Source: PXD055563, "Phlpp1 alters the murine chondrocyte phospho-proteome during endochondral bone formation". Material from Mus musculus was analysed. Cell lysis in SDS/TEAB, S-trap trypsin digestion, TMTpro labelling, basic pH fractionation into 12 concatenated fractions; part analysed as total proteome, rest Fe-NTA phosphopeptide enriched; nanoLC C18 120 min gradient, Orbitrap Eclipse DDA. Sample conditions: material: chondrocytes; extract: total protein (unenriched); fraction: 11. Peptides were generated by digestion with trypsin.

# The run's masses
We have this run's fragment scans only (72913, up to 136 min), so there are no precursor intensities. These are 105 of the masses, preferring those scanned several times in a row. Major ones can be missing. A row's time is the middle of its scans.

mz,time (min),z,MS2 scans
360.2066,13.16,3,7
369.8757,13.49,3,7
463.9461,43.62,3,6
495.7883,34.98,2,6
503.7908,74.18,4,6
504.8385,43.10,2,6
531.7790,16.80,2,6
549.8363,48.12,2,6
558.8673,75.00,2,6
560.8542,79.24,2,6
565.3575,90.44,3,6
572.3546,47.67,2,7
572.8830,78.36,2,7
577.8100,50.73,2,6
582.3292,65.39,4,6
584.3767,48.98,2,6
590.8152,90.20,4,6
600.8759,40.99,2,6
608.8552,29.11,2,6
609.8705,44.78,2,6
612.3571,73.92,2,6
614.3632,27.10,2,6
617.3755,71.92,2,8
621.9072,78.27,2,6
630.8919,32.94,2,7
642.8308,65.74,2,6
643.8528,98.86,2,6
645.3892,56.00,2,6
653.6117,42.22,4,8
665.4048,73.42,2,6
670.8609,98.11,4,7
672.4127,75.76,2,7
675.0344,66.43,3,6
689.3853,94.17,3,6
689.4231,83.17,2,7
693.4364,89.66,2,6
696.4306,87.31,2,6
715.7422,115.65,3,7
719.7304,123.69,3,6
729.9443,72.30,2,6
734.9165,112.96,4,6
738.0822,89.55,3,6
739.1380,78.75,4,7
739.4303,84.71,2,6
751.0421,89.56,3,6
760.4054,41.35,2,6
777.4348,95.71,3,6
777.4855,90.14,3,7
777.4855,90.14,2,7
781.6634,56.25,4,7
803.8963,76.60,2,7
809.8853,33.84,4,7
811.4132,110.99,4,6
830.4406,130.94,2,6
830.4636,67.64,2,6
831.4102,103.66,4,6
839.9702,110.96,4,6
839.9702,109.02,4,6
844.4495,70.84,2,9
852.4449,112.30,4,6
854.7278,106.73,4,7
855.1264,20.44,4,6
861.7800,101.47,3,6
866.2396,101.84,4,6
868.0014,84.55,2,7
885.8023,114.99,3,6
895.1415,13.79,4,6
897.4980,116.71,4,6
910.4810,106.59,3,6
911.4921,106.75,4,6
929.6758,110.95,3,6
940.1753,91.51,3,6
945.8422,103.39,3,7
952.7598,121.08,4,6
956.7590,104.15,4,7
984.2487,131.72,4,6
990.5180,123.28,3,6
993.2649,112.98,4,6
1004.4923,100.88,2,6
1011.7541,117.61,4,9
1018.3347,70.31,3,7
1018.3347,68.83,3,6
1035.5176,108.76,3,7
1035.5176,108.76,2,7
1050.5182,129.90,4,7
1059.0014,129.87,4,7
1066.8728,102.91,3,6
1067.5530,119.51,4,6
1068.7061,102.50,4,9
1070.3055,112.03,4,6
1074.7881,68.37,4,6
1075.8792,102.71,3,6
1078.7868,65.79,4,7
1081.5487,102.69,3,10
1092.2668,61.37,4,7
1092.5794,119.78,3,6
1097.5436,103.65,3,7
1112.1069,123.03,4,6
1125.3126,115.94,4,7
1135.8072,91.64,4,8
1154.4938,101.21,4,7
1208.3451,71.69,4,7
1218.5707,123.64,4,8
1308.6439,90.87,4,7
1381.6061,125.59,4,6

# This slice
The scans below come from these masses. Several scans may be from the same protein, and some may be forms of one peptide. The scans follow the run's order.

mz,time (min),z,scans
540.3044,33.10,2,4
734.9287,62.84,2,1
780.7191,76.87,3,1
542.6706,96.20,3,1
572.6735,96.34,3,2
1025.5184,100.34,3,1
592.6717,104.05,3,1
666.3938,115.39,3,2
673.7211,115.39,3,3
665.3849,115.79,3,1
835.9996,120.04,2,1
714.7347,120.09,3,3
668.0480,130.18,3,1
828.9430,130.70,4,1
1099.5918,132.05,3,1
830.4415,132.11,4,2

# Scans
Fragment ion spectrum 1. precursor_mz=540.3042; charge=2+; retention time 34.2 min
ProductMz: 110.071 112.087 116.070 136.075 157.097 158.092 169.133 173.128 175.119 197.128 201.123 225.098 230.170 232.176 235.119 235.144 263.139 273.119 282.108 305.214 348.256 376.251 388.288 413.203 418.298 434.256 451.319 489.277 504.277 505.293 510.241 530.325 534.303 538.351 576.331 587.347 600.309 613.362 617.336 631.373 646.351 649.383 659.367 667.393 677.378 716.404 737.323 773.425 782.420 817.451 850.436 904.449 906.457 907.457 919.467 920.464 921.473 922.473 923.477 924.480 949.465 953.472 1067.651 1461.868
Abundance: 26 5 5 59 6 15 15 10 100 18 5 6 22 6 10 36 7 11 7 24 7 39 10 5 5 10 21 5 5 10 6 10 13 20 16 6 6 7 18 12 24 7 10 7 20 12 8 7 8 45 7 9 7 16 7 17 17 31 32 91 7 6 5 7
Fragment matches:
| m/z | ion |
|---|---|
| 175.119 | y1 +R |
| 504.277 | y4 +TID |
| 646.351 | y6 +AA |
| 434.256 | b1 +(tmtpro)-E |
| 505.293 | b2 +A |
| 576.331 | b3 +A |
| 677.378 | b4 +T |
| 158.092 | y1-NH3 |
| 273.119 | y2-NH3 |
| 659.367 | b4-H2O |
| 649.383 | a4 |
| 112.087 | Imm-R-NH3 |
| 305.214 | whole tag |
First choice: (tmtpro)-EAATIDR [95%]

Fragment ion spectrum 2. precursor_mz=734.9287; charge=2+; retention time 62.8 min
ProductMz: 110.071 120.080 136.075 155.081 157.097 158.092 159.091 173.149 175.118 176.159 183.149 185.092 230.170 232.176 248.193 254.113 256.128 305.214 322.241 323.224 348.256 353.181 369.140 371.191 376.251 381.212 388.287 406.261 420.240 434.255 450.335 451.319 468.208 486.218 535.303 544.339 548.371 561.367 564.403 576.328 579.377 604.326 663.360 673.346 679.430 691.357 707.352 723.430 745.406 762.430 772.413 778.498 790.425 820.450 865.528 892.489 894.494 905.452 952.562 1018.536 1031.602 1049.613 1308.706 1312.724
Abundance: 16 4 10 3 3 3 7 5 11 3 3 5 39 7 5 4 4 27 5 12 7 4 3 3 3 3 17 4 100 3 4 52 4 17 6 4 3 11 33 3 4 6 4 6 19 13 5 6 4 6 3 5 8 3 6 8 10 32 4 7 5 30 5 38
Fragment matches:
| m/z | ion |
|---|---|
| 451.319 | y1 +K(tmtpro) |
| 564.403 | y2 +I |
| 679.430 | y3 +D |
| 778.498 | y4 +V |
| 865.528 | y5 +S |
| 952.562 | y6 +S |
| 1049.613 | y7 +P |
| 420.240 | b1 +(tmtpro)-D |
| 604.326 | b3 +PS |
| 691.357 | b4 +S |
| 790.425 | b5 +V |
| 905.452 | b6 +D |
| 1018.536 | b7 +I |
| 1031.602 | y7-H2O |
| 673.346 | b4-H2O |
| 772.413 | b5-H2O |
| 576.328 | a3 |
| 663.360 | a4 |
| 762.430 | a5 |
| 157.097 | int(PS-CO) |
| 185.092 | int(PS) |
| 371.191 | int(PSSV) |
| 486.218 | int(PSSVD) |
| 305.214 | whole tag |
First choice: (tmtpro)-DPSSVDIK(tmtpro) [99%]

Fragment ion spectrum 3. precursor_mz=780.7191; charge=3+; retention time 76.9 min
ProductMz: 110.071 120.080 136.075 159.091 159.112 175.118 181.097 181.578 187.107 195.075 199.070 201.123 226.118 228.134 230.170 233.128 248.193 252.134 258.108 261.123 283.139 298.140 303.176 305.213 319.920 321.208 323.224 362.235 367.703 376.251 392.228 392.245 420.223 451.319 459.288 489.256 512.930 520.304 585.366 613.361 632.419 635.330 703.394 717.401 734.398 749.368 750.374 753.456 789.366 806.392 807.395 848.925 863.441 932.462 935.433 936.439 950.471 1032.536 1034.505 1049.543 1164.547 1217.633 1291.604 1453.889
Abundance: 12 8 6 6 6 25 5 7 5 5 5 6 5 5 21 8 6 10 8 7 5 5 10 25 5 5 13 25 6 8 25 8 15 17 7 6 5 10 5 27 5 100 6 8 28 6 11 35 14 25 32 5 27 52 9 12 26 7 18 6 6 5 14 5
Fragment matches:
| m/z | ion |
|---|---|
| 175.118 | y1 +R |
| 303.176 | y2 +Q |
| 489.256 | y3 +W |
| 749.368 | y5 +PY |
| 806.392 | y6 +G |
| 935.433 | y7 +E |
| 1034.505 | y8 +V |
| 1291.604 | y10 +QE |
| 392.245 | b1 +(tmtpro)-S |
| 520.304 | b2 +Q |
| 635.330 | b3 +D |
| 734.398 | b4 +V |
| 863.441 | b5 +E |
| 950.471 | b6 +S |
| 1049.543 | b7 +V |
| 789.366 | y6-NH3 |
| 932.462 | b6-H2O |
| 159.112 | int(SV-CO) |
| 187.107 | int(SV) |
| 228.134 | int(VQ) |
| 233.128 | int(PY-CO) |
| 258.108 | int(QE) |
| 261.123 | int(PY) |
| 136.075 | Imm-Y |
| 159.091 | Imm-W |
| 305.213 | whole tag |
First choice: (tmtpro)-SQDVESVQEVEGPYWQR [99%]

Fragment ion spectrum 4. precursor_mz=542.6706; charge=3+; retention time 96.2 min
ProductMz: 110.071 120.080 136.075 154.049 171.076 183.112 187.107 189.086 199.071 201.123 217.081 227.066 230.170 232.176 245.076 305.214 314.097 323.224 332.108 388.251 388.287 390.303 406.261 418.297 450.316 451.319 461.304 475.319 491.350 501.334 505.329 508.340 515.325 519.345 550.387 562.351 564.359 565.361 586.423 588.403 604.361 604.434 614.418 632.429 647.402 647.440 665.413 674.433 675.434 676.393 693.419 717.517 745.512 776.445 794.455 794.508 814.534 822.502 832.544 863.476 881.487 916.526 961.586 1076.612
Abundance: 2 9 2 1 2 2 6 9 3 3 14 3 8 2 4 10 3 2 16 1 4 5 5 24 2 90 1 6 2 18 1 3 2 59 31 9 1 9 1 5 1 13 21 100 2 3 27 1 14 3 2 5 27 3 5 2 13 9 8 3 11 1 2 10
Fragment matches:
| m/z | ion |
|---|---|
| 451.319 | y1 +K(tmtpro) |
| 550.387 | y2 +V |
| 665.413 | y3 +D |
| 794.455 | y4 +E |
| 881.487 | y5 +S |
| 418.297 | b1 +(tmtpro)-L |
| 519.345 | b2 +T |
| 632.429 | b3 +L |
| 745.512 | b4 +I |
| 832.544 | b5 +S |
| 961.586 | b6 +E |
| 1076.612 | b7 +D |
| 647.402 | y3-H2O |
| 776.445 | y4-H2O |
| 863.476 | y5-H2O |
| 501.334 | b2-H2O |
| 614.418 | b3-H2O |
| 814.534 | b5-H2O |
| 390.303 | a1 |
| 491.350 | a2 |
| 604.434 | a3 |
| 717.517 | a4 |
| 183.112 | int(IS-H2O) |
| 189.086 | int(SE-CO) |
| 199.071 | int(SE-H2O) |
| 201.123 | int(IS) |
| 217.081 | int(SE) |
| 227.066 | int(ED-H2O) |
| 245.076 | int(ED) |
| 314.097 | int(SED-H2O) |
| 332.108 | int(SED) |
| 305.214 | whole tag |
First choice: (tmtpro)-LTLISEDVK(tmtpro) [99%]
Apparently also in the isolation window: (tmtpro)-TVGLFLQGGK(tmtpro)/3 at m/z 543.34, with b2 505.329, y2 508.340, b3 562.351, y3 565.361, b4 675.434, y4 693.419, b5 822.502

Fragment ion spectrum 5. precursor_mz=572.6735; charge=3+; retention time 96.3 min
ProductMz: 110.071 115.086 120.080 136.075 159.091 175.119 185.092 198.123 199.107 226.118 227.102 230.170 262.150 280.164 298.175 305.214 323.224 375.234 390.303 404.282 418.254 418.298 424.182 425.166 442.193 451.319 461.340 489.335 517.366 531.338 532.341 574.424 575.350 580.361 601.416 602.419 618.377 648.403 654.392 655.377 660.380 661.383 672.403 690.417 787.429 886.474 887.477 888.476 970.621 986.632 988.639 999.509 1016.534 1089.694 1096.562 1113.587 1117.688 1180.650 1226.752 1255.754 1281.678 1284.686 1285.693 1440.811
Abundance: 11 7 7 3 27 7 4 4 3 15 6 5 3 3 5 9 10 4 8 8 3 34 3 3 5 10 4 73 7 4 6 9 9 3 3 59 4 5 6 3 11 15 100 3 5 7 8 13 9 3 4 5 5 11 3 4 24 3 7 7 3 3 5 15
Fragment matches:
| m/z | ion |
|---|---|
| 175.119 | y1 +R |
| 262.150 | y2 +S |
| 375.234 | y3 +L |
| 575.350 | y5 +SL |
| 672.403 | y6 +P |
| 787.429 | y7 +D |
| 888.476 | y8 +T |
| 1016.534 | y9 +Q |
| 1113.587 | y10 +P |
| 418.298 | b1 +(tmtpro)-L |
| 489.335 | b2 +A |
| 602.419 | b3 +L |
| 654.392 | y6-H2O |
| 655.377 | y6-NH3 |
| 999.509 | y9-NH3 |
| 1096.562 | y10-NH3 |
| 390.303 | a1 |
| 461.340 | a2 |
| 574.424 | a3 |
| 185.092 | int(PS) |
| 198.123 | int(PQ-CO) |
| 226.118 | int(PQ) |
| 280.164 | int(PSL-H2O) |
| 298.175 | int(PSL) |
| 442.193 | int(PQTD) |
| 305.214 | whole tag |
First choice: (tmtpro)-LALPQTDPSLLSR via the M+1 peak [99%]

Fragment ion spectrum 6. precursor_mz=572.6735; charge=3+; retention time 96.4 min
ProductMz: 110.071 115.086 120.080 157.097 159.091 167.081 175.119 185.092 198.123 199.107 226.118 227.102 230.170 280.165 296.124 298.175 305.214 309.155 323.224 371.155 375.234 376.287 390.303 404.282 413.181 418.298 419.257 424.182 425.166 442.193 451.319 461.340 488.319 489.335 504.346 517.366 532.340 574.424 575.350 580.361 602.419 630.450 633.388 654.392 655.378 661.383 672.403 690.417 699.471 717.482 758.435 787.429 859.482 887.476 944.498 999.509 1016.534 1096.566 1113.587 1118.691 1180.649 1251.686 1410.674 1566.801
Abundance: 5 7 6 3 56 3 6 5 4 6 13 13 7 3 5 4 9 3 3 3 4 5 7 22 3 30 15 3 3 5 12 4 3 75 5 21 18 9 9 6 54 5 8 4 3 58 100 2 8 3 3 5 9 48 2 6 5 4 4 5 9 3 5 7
Fragment matches:
| m/z | ion |
|---|---|
| 175.119 | y1 +R |
| 375.234 | y3 +LS |
| 488.319 | y4 +L |
| 575.350 | y5 +S |
| 672.403 | y6 +P |
| 787.429 | y7 +D |
| 1016.534 | y9 +QT |
| 1113.587 | y10 +P |
| 418.298 | b1 +(tmtpro)-L |
| 489.335 | b2 +A |
| 602.419 | b3 +L |
| 699.471 | b4 +P |
| 654.392 | y6-H2O |
| 655.378 | y6-NH3 |
| 999.509 | y9-NH3 |
| 1096.566 | y10-NH3 |
| 390.303 | a1 |
| 461.340 | a2 |
| 574.424 | a3 |
| 157.097 | int(PS-CO) |
| 167.081 | int(PS-H2O) |
| 185.092 | int(PS) |
| 198.123 | int(PQ-CO) |
| 226.118 | int(PQ) |
| 280.165 | int(PSL-H2O) |
| 298.175 | int(PSL) |
| 442.193 | int(PQTD) |
| 305.214 | whole tag |
First choice: (tmtpro)-LALPQTDPSLLSR via the M+1 peak [99%]

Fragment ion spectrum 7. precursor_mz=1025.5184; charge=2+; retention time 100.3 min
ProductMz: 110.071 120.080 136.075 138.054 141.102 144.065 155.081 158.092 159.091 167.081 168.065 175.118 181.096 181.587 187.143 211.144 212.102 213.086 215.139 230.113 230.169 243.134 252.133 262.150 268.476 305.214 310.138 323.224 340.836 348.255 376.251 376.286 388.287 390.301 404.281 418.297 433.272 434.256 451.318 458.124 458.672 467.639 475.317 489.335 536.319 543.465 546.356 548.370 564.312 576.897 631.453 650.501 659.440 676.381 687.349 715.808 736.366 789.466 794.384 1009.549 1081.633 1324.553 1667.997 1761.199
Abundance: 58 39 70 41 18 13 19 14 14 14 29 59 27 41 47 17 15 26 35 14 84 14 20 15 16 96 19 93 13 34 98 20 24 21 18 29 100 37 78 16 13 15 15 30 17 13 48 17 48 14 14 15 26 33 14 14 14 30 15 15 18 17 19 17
Fragment matches: none
First choice: not identified

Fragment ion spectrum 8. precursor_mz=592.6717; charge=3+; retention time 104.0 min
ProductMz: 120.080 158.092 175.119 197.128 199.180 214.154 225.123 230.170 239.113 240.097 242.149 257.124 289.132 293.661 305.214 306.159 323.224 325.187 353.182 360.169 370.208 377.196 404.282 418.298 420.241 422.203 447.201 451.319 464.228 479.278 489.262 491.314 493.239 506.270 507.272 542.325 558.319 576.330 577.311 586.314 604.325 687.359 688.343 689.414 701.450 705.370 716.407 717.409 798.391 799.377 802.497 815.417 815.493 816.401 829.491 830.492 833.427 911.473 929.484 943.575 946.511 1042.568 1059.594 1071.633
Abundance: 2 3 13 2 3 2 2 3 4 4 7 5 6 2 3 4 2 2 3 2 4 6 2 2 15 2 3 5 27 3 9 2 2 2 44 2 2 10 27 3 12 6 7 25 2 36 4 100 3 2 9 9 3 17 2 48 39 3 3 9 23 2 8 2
Fragment matches:
| m/z | ion |
|---|---|
| 175.119 | y1 +R |
| 306.159 | y2 +M |
| 377.196 | y3 +A |
| 464.228 | y4 +S |
| 577.311 | y5 +I |
| 705.370 | y6 +Q |
| 833.427 | y7 +Q |
| 946.511 | y8 +L |
| 1059.594 | y9 +L |
| 420.241 | b1 +(tmtpro)-D |
| 507.272 | b2 +S |
| 604.325 | b3 +P |
| 717.409 | b4 +L |
| 830.492 | b5 +L |
| 943.575 | b6 +L |
| 1071.633 | b7 +Q |
| 158.092 | y1-NH3 |
| 289.132 | y2-NH3 |
| 360.169 | y3-NH3 |
| 447.201 | y4-NH3 |
| 687.359 | y6-H2O |
| 688.343 | y6-NH3 |
| 815.417 | y7-H2O |
| 816.401 | y7-NH3 |
| 929.484 | y8-NH3 |
| 1042.568 | y9-NH3 |
| 489.262 | b2-H2O |
| 586.314 | b3-H2O |
| 479.278 | a2 |
| 576.330 | a3 |
| 689.414 | a4 |
| 802.497 | a5 |
| 214.154 | int(LQ-CO) |
| 242.149 | int(LQ) |
| 257.124 | int(QQ) |
| 370.208 | int(LQQ) |
| 305.214 | whole tag |
First choice: (tmtpro)-DSPLLLQQISAMR [99%]

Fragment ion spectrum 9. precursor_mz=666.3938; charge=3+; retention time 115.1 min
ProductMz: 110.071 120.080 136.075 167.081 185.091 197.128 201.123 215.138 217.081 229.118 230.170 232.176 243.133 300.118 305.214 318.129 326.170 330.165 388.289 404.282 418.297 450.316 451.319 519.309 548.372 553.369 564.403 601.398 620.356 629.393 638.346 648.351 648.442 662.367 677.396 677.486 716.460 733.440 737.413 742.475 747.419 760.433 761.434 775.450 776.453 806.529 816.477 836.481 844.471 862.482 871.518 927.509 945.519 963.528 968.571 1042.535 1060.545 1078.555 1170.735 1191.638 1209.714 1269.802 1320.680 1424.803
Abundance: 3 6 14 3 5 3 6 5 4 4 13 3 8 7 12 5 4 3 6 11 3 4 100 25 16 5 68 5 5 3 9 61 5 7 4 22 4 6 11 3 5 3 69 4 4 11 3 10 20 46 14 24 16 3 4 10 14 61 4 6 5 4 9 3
Fragment matches:
| m/z | ion |
|---|---|
| 451.319 | y1 +K(tmtpro) |
| 564.403 | y2 +L |
| 677.486 | y3 +I |
| 806.529 | y4 +E |
| 404.282 | b1 +(tmtpro)-V |
| 519.309 | b2 +D |
| 648.351 | b3 +E |
| 761.434 | b4 +L |
| 862.482 | b5 +T |
| 963.528 | b6 +T |
| 1078.555 | b7 +D |
| 1191.638 | b8 +L |
| 1320.680 | b9 +E |
| 844.471 | b5-H2O |
| 945.519 | b6-H2O |
| 1060.545 | b7-H2O |
| 620.356 | a3 |
| 733.440 | a4 |
| 197.128 | int(LT-H2O) |
| 201.123 | int(DL-CO) |
| 215.138 | int(LT) |
| 217.081 | int(TD) |
| 229.118 | int(DL) |
| 243.133 | int(EL) |
| 300.118 | int(TTD-H2O) |
| 318.129 | int(TTD) |
| 330.165 | int(TDL) |
| 305.214 | whole tag |
First choice: (tmtpro)-VDELTTDLEILK(tmtpro) [99%]

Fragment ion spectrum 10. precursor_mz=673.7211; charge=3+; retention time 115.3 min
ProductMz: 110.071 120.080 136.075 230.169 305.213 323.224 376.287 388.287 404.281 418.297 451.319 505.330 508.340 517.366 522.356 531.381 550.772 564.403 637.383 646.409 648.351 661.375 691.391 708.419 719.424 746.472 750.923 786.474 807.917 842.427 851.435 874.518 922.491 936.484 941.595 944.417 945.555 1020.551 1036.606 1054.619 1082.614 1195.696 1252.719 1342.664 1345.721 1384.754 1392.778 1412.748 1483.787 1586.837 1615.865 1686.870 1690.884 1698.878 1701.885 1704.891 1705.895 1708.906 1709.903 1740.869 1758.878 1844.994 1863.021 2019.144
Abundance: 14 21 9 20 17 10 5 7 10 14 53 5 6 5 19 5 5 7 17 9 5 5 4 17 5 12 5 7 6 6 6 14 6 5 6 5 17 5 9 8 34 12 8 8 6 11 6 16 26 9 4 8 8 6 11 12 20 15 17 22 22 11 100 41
Fragment matches:
| m/z | ion |
|---|---|
| 451.319 | y1 +K(tmtpro) |
| 564.403 | y2 +L |
| 941.595 | y5 +LE(na)I |
| 750.923 | y10++ |
| 1615.865 | y11 +D |
| 404.281 | b1 +(tmtpro)-V |
| 648.351 | b3 +DE |
| 1342.664 | b9 |
| 376.287 | a1 |
| 2019.144 | p |
| 305.213 | whole tag |
First choice: (tmtpro)-VDELTTDLEILK(tmtpro) with a sodium ion in place of a proton (+21.982 Da) (unlocalised) [40%]; none of these [60%]

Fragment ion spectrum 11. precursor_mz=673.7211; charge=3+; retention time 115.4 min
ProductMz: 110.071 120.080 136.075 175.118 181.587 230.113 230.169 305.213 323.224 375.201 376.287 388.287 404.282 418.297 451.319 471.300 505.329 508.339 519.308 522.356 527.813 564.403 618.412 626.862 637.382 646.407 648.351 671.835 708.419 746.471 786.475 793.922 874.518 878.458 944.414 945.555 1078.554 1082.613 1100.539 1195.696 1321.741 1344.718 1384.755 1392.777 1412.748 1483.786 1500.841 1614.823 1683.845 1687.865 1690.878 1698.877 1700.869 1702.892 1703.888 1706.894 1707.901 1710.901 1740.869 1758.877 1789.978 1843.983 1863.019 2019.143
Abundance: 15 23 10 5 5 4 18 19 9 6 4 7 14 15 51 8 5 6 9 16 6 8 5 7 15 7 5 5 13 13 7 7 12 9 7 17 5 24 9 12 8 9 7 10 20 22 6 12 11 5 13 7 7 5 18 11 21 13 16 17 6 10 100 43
Fragment matches:
| m/z | ion |
|---|---|
| 451.319 | y1 +K(tmtpro) |
| 564.403 | y2 +L |
| 1500.841 | y10 |
| 404.282 | b1 +(tmtpro)-V |
| 519.308 | b2 +D |
| 648.351 | b3 +E |
| 1100.539 | b7 |
| 376.287 | a1 |
| 2019.143 | p |
| 305.213 | whole tag |
First choice: (tmtpro)-VDELTTDLEILK(tmtpro) and a sodium ion in place of a proton (+21.982 Da), position not fixed by the fragments [40%]; none of these [60%]

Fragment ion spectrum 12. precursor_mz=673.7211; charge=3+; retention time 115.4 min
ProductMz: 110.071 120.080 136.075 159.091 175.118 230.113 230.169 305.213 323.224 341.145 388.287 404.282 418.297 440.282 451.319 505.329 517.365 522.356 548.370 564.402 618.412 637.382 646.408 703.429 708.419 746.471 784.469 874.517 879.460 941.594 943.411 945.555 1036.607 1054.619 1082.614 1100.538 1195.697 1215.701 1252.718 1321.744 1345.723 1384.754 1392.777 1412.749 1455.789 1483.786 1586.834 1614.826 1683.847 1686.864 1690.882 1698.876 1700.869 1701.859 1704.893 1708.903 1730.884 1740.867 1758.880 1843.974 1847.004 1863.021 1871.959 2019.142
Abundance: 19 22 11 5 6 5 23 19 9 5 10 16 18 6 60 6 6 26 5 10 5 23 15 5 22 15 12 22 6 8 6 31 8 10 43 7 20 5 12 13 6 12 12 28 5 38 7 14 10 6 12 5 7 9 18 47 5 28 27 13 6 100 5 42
Fragment matches:
| m/z | ion |
|---|---|
| 451.319 | y1 +K(tmtpro) |
| 564.402 | y2 +L |
| 941.594 | y5 +LE(na)I |
| 404.282 | b1 +(tmtpro)-V |
| 2019.142 | p |
| 305.213 | whole tag |
First choice: (tmtpro)-VDELTTDLEILK(tmtpro), carrying a sodium ion in place of a proton (+21.982 Da) at an undetermined site [40%]; none of these [60%]

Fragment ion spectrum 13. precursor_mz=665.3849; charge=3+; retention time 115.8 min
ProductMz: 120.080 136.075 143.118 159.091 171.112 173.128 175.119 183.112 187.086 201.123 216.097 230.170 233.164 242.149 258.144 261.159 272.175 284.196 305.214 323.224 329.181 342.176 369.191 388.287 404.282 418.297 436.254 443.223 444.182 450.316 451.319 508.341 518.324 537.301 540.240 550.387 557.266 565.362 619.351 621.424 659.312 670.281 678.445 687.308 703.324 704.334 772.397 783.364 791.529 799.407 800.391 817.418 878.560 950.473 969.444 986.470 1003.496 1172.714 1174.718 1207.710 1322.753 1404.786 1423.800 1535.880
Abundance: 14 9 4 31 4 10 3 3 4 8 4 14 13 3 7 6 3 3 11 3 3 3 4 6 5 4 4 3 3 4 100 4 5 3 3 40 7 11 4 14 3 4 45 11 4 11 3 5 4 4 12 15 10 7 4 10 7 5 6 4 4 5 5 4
Fragment matches:
| m/z | ion |
|---|---|
| 451.319 | y1 +K(tmtpro) |
| 550.387 | y2 +V |
| 621.424 | y3 +A |
| 678.445 | y4 +G |
| 791.529 | y5 +L |
| 878.560 | y6 +S |
| 261.159 | b2 +IF |
| 704.334 | b6 |
| 817.418 | b7 +L |
| 1003.496 | b8 +W |
| 687.308 | b6-NH3 |
| 799.407 | b7-H2O |
| 800.391 | b7-NH3 |
| 986.470 | b8-NH3 |
| 233.164 | a2 |
| 143.118 | int(LG-CO) |
| 171.112 | int(LG) |
| 173.128 | int(IS-CO) |
| 183.112 | int(IS-H2O) |
| 201.123 | int(IS) |
| 216.097 | int(NT) |
| 242.149 | int(LGA) |
| 258.144 | int(SLG) |
| 329.181 | int(SLGA) |
| 342.176 | int(NNL) |
| 443.223 | int(TNNL) |
| 444.182 | int(NTNN) |
| 120.080 | Imm-F |
| 159.091 | Imm-W |
| 305.214 | whole tag |
First choice: IFNTNNLWISLGAVK(tmtpro) [99%]

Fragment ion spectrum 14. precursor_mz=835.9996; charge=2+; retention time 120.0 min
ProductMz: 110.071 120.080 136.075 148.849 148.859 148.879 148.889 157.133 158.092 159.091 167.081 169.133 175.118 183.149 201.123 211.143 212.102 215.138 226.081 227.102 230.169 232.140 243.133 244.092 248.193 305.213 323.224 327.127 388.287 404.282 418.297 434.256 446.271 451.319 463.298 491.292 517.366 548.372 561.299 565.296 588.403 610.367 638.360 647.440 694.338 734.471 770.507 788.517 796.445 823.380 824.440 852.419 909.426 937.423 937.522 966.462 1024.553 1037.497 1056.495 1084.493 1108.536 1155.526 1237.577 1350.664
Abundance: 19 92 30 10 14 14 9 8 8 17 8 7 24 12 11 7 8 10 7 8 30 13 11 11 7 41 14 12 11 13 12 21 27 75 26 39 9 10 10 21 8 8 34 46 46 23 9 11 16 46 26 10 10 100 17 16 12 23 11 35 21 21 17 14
Fragment matches:
| m/z | ion |
|---|---|
| 451.319 | y1 +K(tmtpro) |
| 647.440 | y3 +PV |
| 734.471 | y4 +S |
| 491.292 | b1 +(tmtpro)-W |
| 638.360 | b2 +F |
| 824.440 | b3 +W |
| 937.522 | b4 +L |
| 1024.553 | b5 +S |
| 463.298 | a1 |
| 610.367 | a2 |
| 796.445 | a3 |
| 120.080 | Imm-F |
| 159.091 | Imm-W |
| 305.213 | whole tag |
First choice: (tmtpro)-WFWLSPVK(tmtpro) [99%]

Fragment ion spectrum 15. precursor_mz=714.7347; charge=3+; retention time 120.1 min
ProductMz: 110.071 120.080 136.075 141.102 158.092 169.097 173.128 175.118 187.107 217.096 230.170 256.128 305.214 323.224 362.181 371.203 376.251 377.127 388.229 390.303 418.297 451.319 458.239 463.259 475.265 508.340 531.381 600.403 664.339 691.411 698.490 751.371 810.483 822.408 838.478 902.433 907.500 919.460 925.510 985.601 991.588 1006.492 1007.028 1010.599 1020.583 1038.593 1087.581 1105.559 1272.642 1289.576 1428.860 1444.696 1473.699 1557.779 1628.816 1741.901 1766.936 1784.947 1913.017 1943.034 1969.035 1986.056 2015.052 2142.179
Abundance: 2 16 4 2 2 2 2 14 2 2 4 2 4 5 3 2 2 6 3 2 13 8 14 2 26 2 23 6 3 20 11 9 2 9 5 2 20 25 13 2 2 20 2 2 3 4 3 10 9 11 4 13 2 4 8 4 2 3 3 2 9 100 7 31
Fragment matches:
| m/z | ion |
|---|---|
| 175.118 | y1 +R |
| 698.490 | y6 |
| 985.601 | y9 +ATD |
| 1766.936 | y16 |
| 376.251 | b1 +(tmtpro)-A |
| 1444.696 | b11 |
| 1557.779 | b12 +I |
| 1628.816 | b13 +A |
| 1741.901 | b14 +L |
| 158.092 | y1-NH3 |
| 2142.179 | p |
| 120.080 | Imm-F |
| 305.214 | whole tag |
First choice: (tmtpro)-AFLQGGQEATDIALLLR + a sodium ion in place of a proton (+21.982 Da) (site open) [40%]; none of these [60%]

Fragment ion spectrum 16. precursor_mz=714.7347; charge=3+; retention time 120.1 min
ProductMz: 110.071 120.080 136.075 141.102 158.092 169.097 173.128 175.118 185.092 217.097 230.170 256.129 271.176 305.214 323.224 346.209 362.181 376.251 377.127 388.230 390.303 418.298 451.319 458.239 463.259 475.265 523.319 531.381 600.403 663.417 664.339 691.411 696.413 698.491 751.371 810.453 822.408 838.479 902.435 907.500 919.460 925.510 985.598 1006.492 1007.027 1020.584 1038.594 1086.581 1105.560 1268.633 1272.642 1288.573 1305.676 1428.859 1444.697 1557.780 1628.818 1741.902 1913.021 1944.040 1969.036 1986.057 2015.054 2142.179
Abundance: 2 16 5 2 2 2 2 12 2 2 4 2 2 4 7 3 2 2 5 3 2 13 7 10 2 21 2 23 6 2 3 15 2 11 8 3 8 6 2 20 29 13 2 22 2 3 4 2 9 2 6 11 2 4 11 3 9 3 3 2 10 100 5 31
Fragment matches:
| m/z | ion |
|---|---|
| 175.118 | y1 +R |
| 698.491 | y6 |
| 985.598 | y9 +ATD |
| 376.251 | b1 +(tmtpro)-A |
| 523.319 | b2 +F |
| 1444.697 | b11 |
| 1557.780 | b12 +I |
| 1628.818 | b13 +A |
| 1741.902 | b14 +L |
| 158.092 | y1-NH3 |
| 271.176 | y2-NH3 |
| 2142.179 | p |
| 120.080 | Imm-F |
| 305.214 | whole tag |
First choice: (tmtpro)-AFLQGGQEATDIALLLR with a sodium ion in place of a proton (+21.982 Da) (unlocalised) [40%]; none of these [60%]

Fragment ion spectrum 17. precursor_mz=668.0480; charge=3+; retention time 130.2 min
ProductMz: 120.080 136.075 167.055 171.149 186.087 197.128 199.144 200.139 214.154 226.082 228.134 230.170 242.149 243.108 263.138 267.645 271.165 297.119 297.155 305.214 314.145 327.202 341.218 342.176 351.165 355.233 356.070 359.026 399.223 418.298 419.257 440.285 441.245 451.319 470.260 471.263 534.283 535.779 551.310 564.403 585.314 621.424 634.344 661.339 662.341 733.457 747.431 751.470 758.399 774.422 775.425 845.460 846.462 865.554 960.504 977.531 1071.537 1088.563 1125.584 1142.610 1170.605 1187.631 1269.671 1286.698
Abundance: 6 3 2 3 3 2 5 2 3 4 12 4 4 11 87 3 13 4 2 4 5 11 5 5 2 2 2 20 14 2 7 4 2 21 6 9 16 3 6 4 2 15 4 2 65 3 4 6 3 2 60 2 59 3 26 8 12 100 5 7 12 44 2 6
Fragment matches:
| m/z | ion |
|---|---|
| 263.138 | y2 +PF |
| 419.257 | b1 +(tmtpro)-N |
| 534.283 | b2 +D |
| 662.341 | b3 +Q |
| 775.425 | b4 +L |
| 846.462 | b5 +A |
| 960.504 | b6 +N |
| 1088.563 | b7 +Q |
| 1187.631 | b8 +V |
| 1286.698 | b9 +V |
| 758.399 | b4-NH3 |
| 1071.537 | b7-NH3 |
| 1170.605 | b8-NH3 |
| 1269.671 | b9-NH3 |
| 634.344 | a3 |
| 747.431 | a4 |
| 171.149 | int(VV-CO) |
| 186.087 | int(AN) |
| 199.144 | int(VV) |
| 200.139 | int(QV-CO) |
| 214.154 | int(QL-CO) |
| 228.134 | int(QV) |
| 242.149 | int(QL) |
| 243.108 | int(NQ) |
| 314.145 | int(ANQ) |
| 327.202 | int(QVV) |
| 341.218 | int(VQL) |
| 342.176 | int(NQV) |
| 355.233 | int(QLL) |
| 440.285 | int(VVQL) |
| 441.245 | int(NQVV) |
| 120.080 | Imm-F |
| 305.214 | whole tag |
First choice: (tmtpro)-NDQLANQVVVQLLPF [99%]

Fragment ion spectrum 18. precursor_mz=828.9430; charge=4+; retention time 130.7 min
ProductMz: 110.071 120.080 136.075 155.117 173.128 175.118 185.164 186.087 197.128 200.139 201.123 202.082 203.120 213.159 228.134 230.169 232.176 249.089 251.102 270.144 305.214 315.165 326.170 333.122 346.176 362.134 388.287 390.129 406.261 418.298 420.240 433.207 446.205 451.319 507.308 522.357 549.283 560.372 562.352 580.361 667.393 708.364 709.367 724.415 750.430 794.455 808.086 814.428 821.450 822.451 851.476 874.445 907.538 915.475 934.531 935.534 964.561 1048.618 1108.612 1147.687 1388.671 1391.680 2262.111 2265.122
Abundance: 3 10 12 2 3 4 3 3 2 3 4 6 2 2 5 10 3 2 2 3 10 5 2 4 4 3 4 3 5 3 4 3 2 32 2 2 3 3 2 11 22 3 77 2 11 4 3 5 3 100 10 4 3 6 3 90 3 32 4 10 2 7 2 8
Fragment matches:
| m/z | ion |
|---|---|
| 451.319 | y1 +K(tmtpro) |
| 580.361 | y2 +E |
| 667.393 | y3 +S |
| 814.428 | y4 +M(ox) |
| 915.475 | y5 +T |
| 2265.122 | y18 |
| 406.261 | b1 +(tmtpro)-T |
| 507.308 | b2 +T |
| 709.367 | b4 +SD |
| 822.451 | b5 +L |
| 935.534 | b6 +L |
| 1048.618 | b7 +L |
| 1147.687 | b8 +V |
| 562.352 | y2-H2O |
| 750.430 | y4-CH4SO |
| 851.476 | y5-CH4SO |
| 964.561 | y6-CH4SO |
| 1108.612 | y8-CH4SO |
| 794.455 | a5 |
| 907.538 | a6 |
| 173.128 | int(SL-CO) |
| 185.164 | int(LV-CO) |
| 186.087 | int(NA) |
| 200.139 | int(NL-CO) |
| 201.123 | int(SL) |
| 202.082 | int(SN) |
| 213.159 | int(LV) |
| 228.134 | int(NL) |
| 249.089 | int(TM(ox)) |
| 251.102 | int(YS) |
| 315.165 | int(SNL) |
| 333.122 | int(MSN) |
| 446.205 | int(MSNL) |
| 136.075 | Imm-Y |
| 305.214 | whole tag |
First choice: (tmtpro)-TTSDLLLVMSNLYSLNAGSLTM(ox)SEK(tmtpro) [99%]

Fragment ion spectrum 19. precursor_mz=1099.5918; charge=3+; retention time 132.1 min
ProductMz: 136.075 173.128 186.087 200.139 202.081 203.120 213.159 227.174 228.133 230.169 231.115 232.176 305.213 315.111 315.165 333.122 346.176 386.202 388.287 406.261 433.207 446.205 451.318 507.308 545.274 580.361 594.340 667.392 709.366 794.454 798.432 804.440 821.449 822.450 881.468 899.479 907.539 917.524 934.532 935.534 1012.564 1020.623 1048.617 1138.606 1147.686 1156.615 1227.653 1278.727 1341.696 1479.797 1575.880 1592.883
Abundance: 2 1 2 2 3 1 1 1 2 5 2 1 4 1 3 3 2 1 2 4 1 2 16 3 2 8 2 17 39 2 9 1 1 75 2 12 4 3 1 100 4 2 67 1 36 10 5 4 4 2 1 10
Compared with scan 18, the neutral mass is about 15.99 Da lighter. Shared peaks include scan 18's b4, b5, b6, b7, b8, y1, y2 and y3. Shifted by that mass: that scan's y4 to 798.432, y5 to 899.479.
Fragment matches:
| m/z | ion |
|---|---|
| 451.318 | y1 +K(tmtpro) |
| 580.361 | y2 +E |
| 667.392 | y3 +S |
| 798.432 | y4 +M |
| 899.479 | y5 +T |
| 1012.564 | y6 +L |
| 1156.615 | y8 +GS |
| 1227.653 | y9 +A |
| 1341.696 | y10 +N |
| 406.261 | b1 +(tmtpro)-T |
| 507.308 | b2 +T |
| 594.340 | b3 +S |
| 709.366 | b4 +D |
| 822.450 | b5 +L |
| 935.534 | b6 +L |
| 1048.617 | b7 +L |
| 1147.686 | b8 +V |
| 1278.727 | b9 +M |
| 1479.797 | b11 +SN |
| 1592.883 | b12 +L |
| 881.468 | y5-H2O |
| 1138.606 | y8-H2O |
| 804.440 | b5-H2O |
| 917.524 | b6-H2O |
| 794.454 | a5 |
| 907.539 | a6 |
| 1020.623 | a7 |
| 186.087 | int(NA) |
| 200.139 | int(NL-CO) |
| 202.081 | int(SN) |
| 203.120 | int(VM-CO) |
| 213.159 | int(LV) |
| 227.174 | int(LL) |
| 228.133 | int(NL) |
| 231.115 | int(VM) |
| 315.111 | int(MSN-H2O) |
| 315.165 | int(SNL) |
| 333.122 | int(MSN) |
| 346.176 | int(LTM) |
| 386.202 | int(SLNA) |
| 433.207 | int(SLTM) |
| 446.205 | int(MSNL) |
| 136.075 | Imm-Y |
| 305.213 | whole tag |
First choice: (tmtpro)-TTSDLLLVMSNLYSLNAGSLTMSEK(tmtpro) [99%]

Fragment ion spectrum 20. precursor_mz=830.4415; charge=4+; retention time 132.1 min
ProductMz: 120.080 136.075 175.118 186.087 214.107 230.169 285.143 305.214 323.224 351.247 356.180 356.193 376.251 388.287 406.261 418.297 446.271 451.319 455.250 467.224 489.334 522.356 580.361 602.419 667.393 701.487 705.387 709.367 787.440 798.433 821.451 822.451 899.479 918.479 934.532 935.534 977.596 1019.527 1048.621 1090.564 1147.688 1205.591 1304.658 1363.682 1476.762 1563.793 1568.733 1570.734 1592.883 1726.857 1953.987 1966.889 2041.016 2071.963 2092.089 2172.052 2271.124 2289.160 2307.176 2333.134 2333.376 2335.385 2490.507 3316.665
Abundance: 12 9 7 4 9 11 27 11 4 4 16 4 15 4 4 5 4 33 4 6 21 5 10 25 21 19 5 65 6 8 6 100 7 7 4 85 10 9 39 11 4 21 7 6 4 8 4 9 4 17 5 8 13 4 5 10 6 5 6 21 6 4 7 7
Fragment matches: none
First choice: unidentified

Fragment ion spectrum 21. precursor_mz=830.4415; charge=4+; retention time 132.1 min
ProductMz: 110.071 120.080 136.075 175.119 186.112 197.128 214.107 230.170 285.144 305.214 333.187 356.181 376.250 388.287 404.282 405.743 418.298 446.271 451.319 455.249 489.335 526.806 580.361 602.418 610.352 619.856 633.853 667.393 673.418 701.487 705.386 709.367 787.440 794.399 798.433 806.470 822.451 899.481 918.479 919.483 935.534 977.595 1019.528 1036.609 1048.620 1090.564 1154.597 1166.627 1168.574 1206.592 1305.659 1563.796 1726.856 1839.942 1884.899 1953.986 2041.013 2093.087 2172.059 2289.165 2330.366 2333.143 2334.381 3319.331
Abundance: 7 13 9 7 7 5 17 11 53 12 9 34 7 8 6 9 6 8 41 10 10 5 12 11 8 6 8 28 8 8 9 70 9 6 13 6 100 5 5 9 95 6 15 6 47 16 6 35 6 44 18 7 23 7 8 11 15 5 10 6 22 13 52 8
Fragment matches: none
First choice: no confident match

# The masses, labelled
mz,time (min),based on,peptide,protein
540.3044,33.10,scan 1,(tmtpro)-EAATIDR,Heatr1
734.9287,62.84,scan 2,(tmtpro)-DPSSVDIK(tmtpro),Ptpn1
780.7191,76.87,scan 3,(tmtpro)-SQDVESVQEVEGPYWQR,Heatr1
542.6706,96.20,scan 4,(tmtpro)-LTLISEDVK(tmtpro),Ptpn1
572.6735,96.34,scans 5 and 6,(tmtpro)-LALPQTDPSLLSR via the M+1 peak,Heatr1
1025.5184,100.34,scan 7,no label,-
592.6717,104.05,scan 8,(tmtpro)-DSPLLLQQISAMR,Dctn1
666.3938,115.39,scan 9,(tmtpro)-VDELTTDLEILK(tmtpro),Dctn1
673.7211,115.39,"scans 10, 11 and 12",(tmtpro)-VDELTTDLEILK(tmtpro) + a sodium ion in place of a proton (+21.982 Da) (site open) (only a guess),"Dctn1, if the peptide is right"
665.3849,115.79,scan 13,IFNTNNLWISLGAVK(tmtpro),Ugp2
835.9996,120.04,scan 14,(tmtpro)-WFWLSPVK(tmtpro),Heatr1
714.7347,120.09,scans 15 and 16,(tmtpro)-AFLQGGQEATDIALLLR + a sodium ion in place of a proton (+21.982 Da) (site open) (only a guess),"Dctn1, if the peptide is right"
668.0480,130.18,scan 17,(tmtpro)-NDQLANQVVVQLLPF,Heatr1
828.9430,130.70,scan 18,(tmtpro)-TTSDLLLVMSNLYSLNAGSLTM(ox)SEK(tmtpro),Ugp2
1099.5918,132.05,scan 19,(tmtpro)-TTSDLLLVMSNLYSLNAGSLTMSEK(tmtpro),Ugp2
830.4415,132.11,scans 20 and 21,no label,-

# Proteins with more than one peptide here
- Scans 1, 3, 5, 6, 14 and 17: 5 peptides of HEAT repeat-containing protein 1 (Heatr1, G3X9B1). These scans cover residues 11-23, 35-41, 160-167, 592-606 and 1190-1206 of its 2143 residues.
- Scans 2 and 4: 2 peptides of Tyrosine-protein phosphatase non-receptor type 1 (Ptpn1, P35821). These scans cover residues 142-150 and 240-247 of its 432 residues.
- Scans 8 and 9: 2 peptides of Dynactin subunit 1 (Dctn1, O08788). These scans cover residues 332-343 and 1089-1101 of its 1281 residues. Scans 10, 11, 12, 15 and 16 may belong here too.
- Scans 13, 18 and 19: 2 peptides of UTP--glucose-1-phosphate uridylyltransferase (Ugp2, Q91ZJ5). These scans cover residues 326-340 and 397-421 of its 508 residues.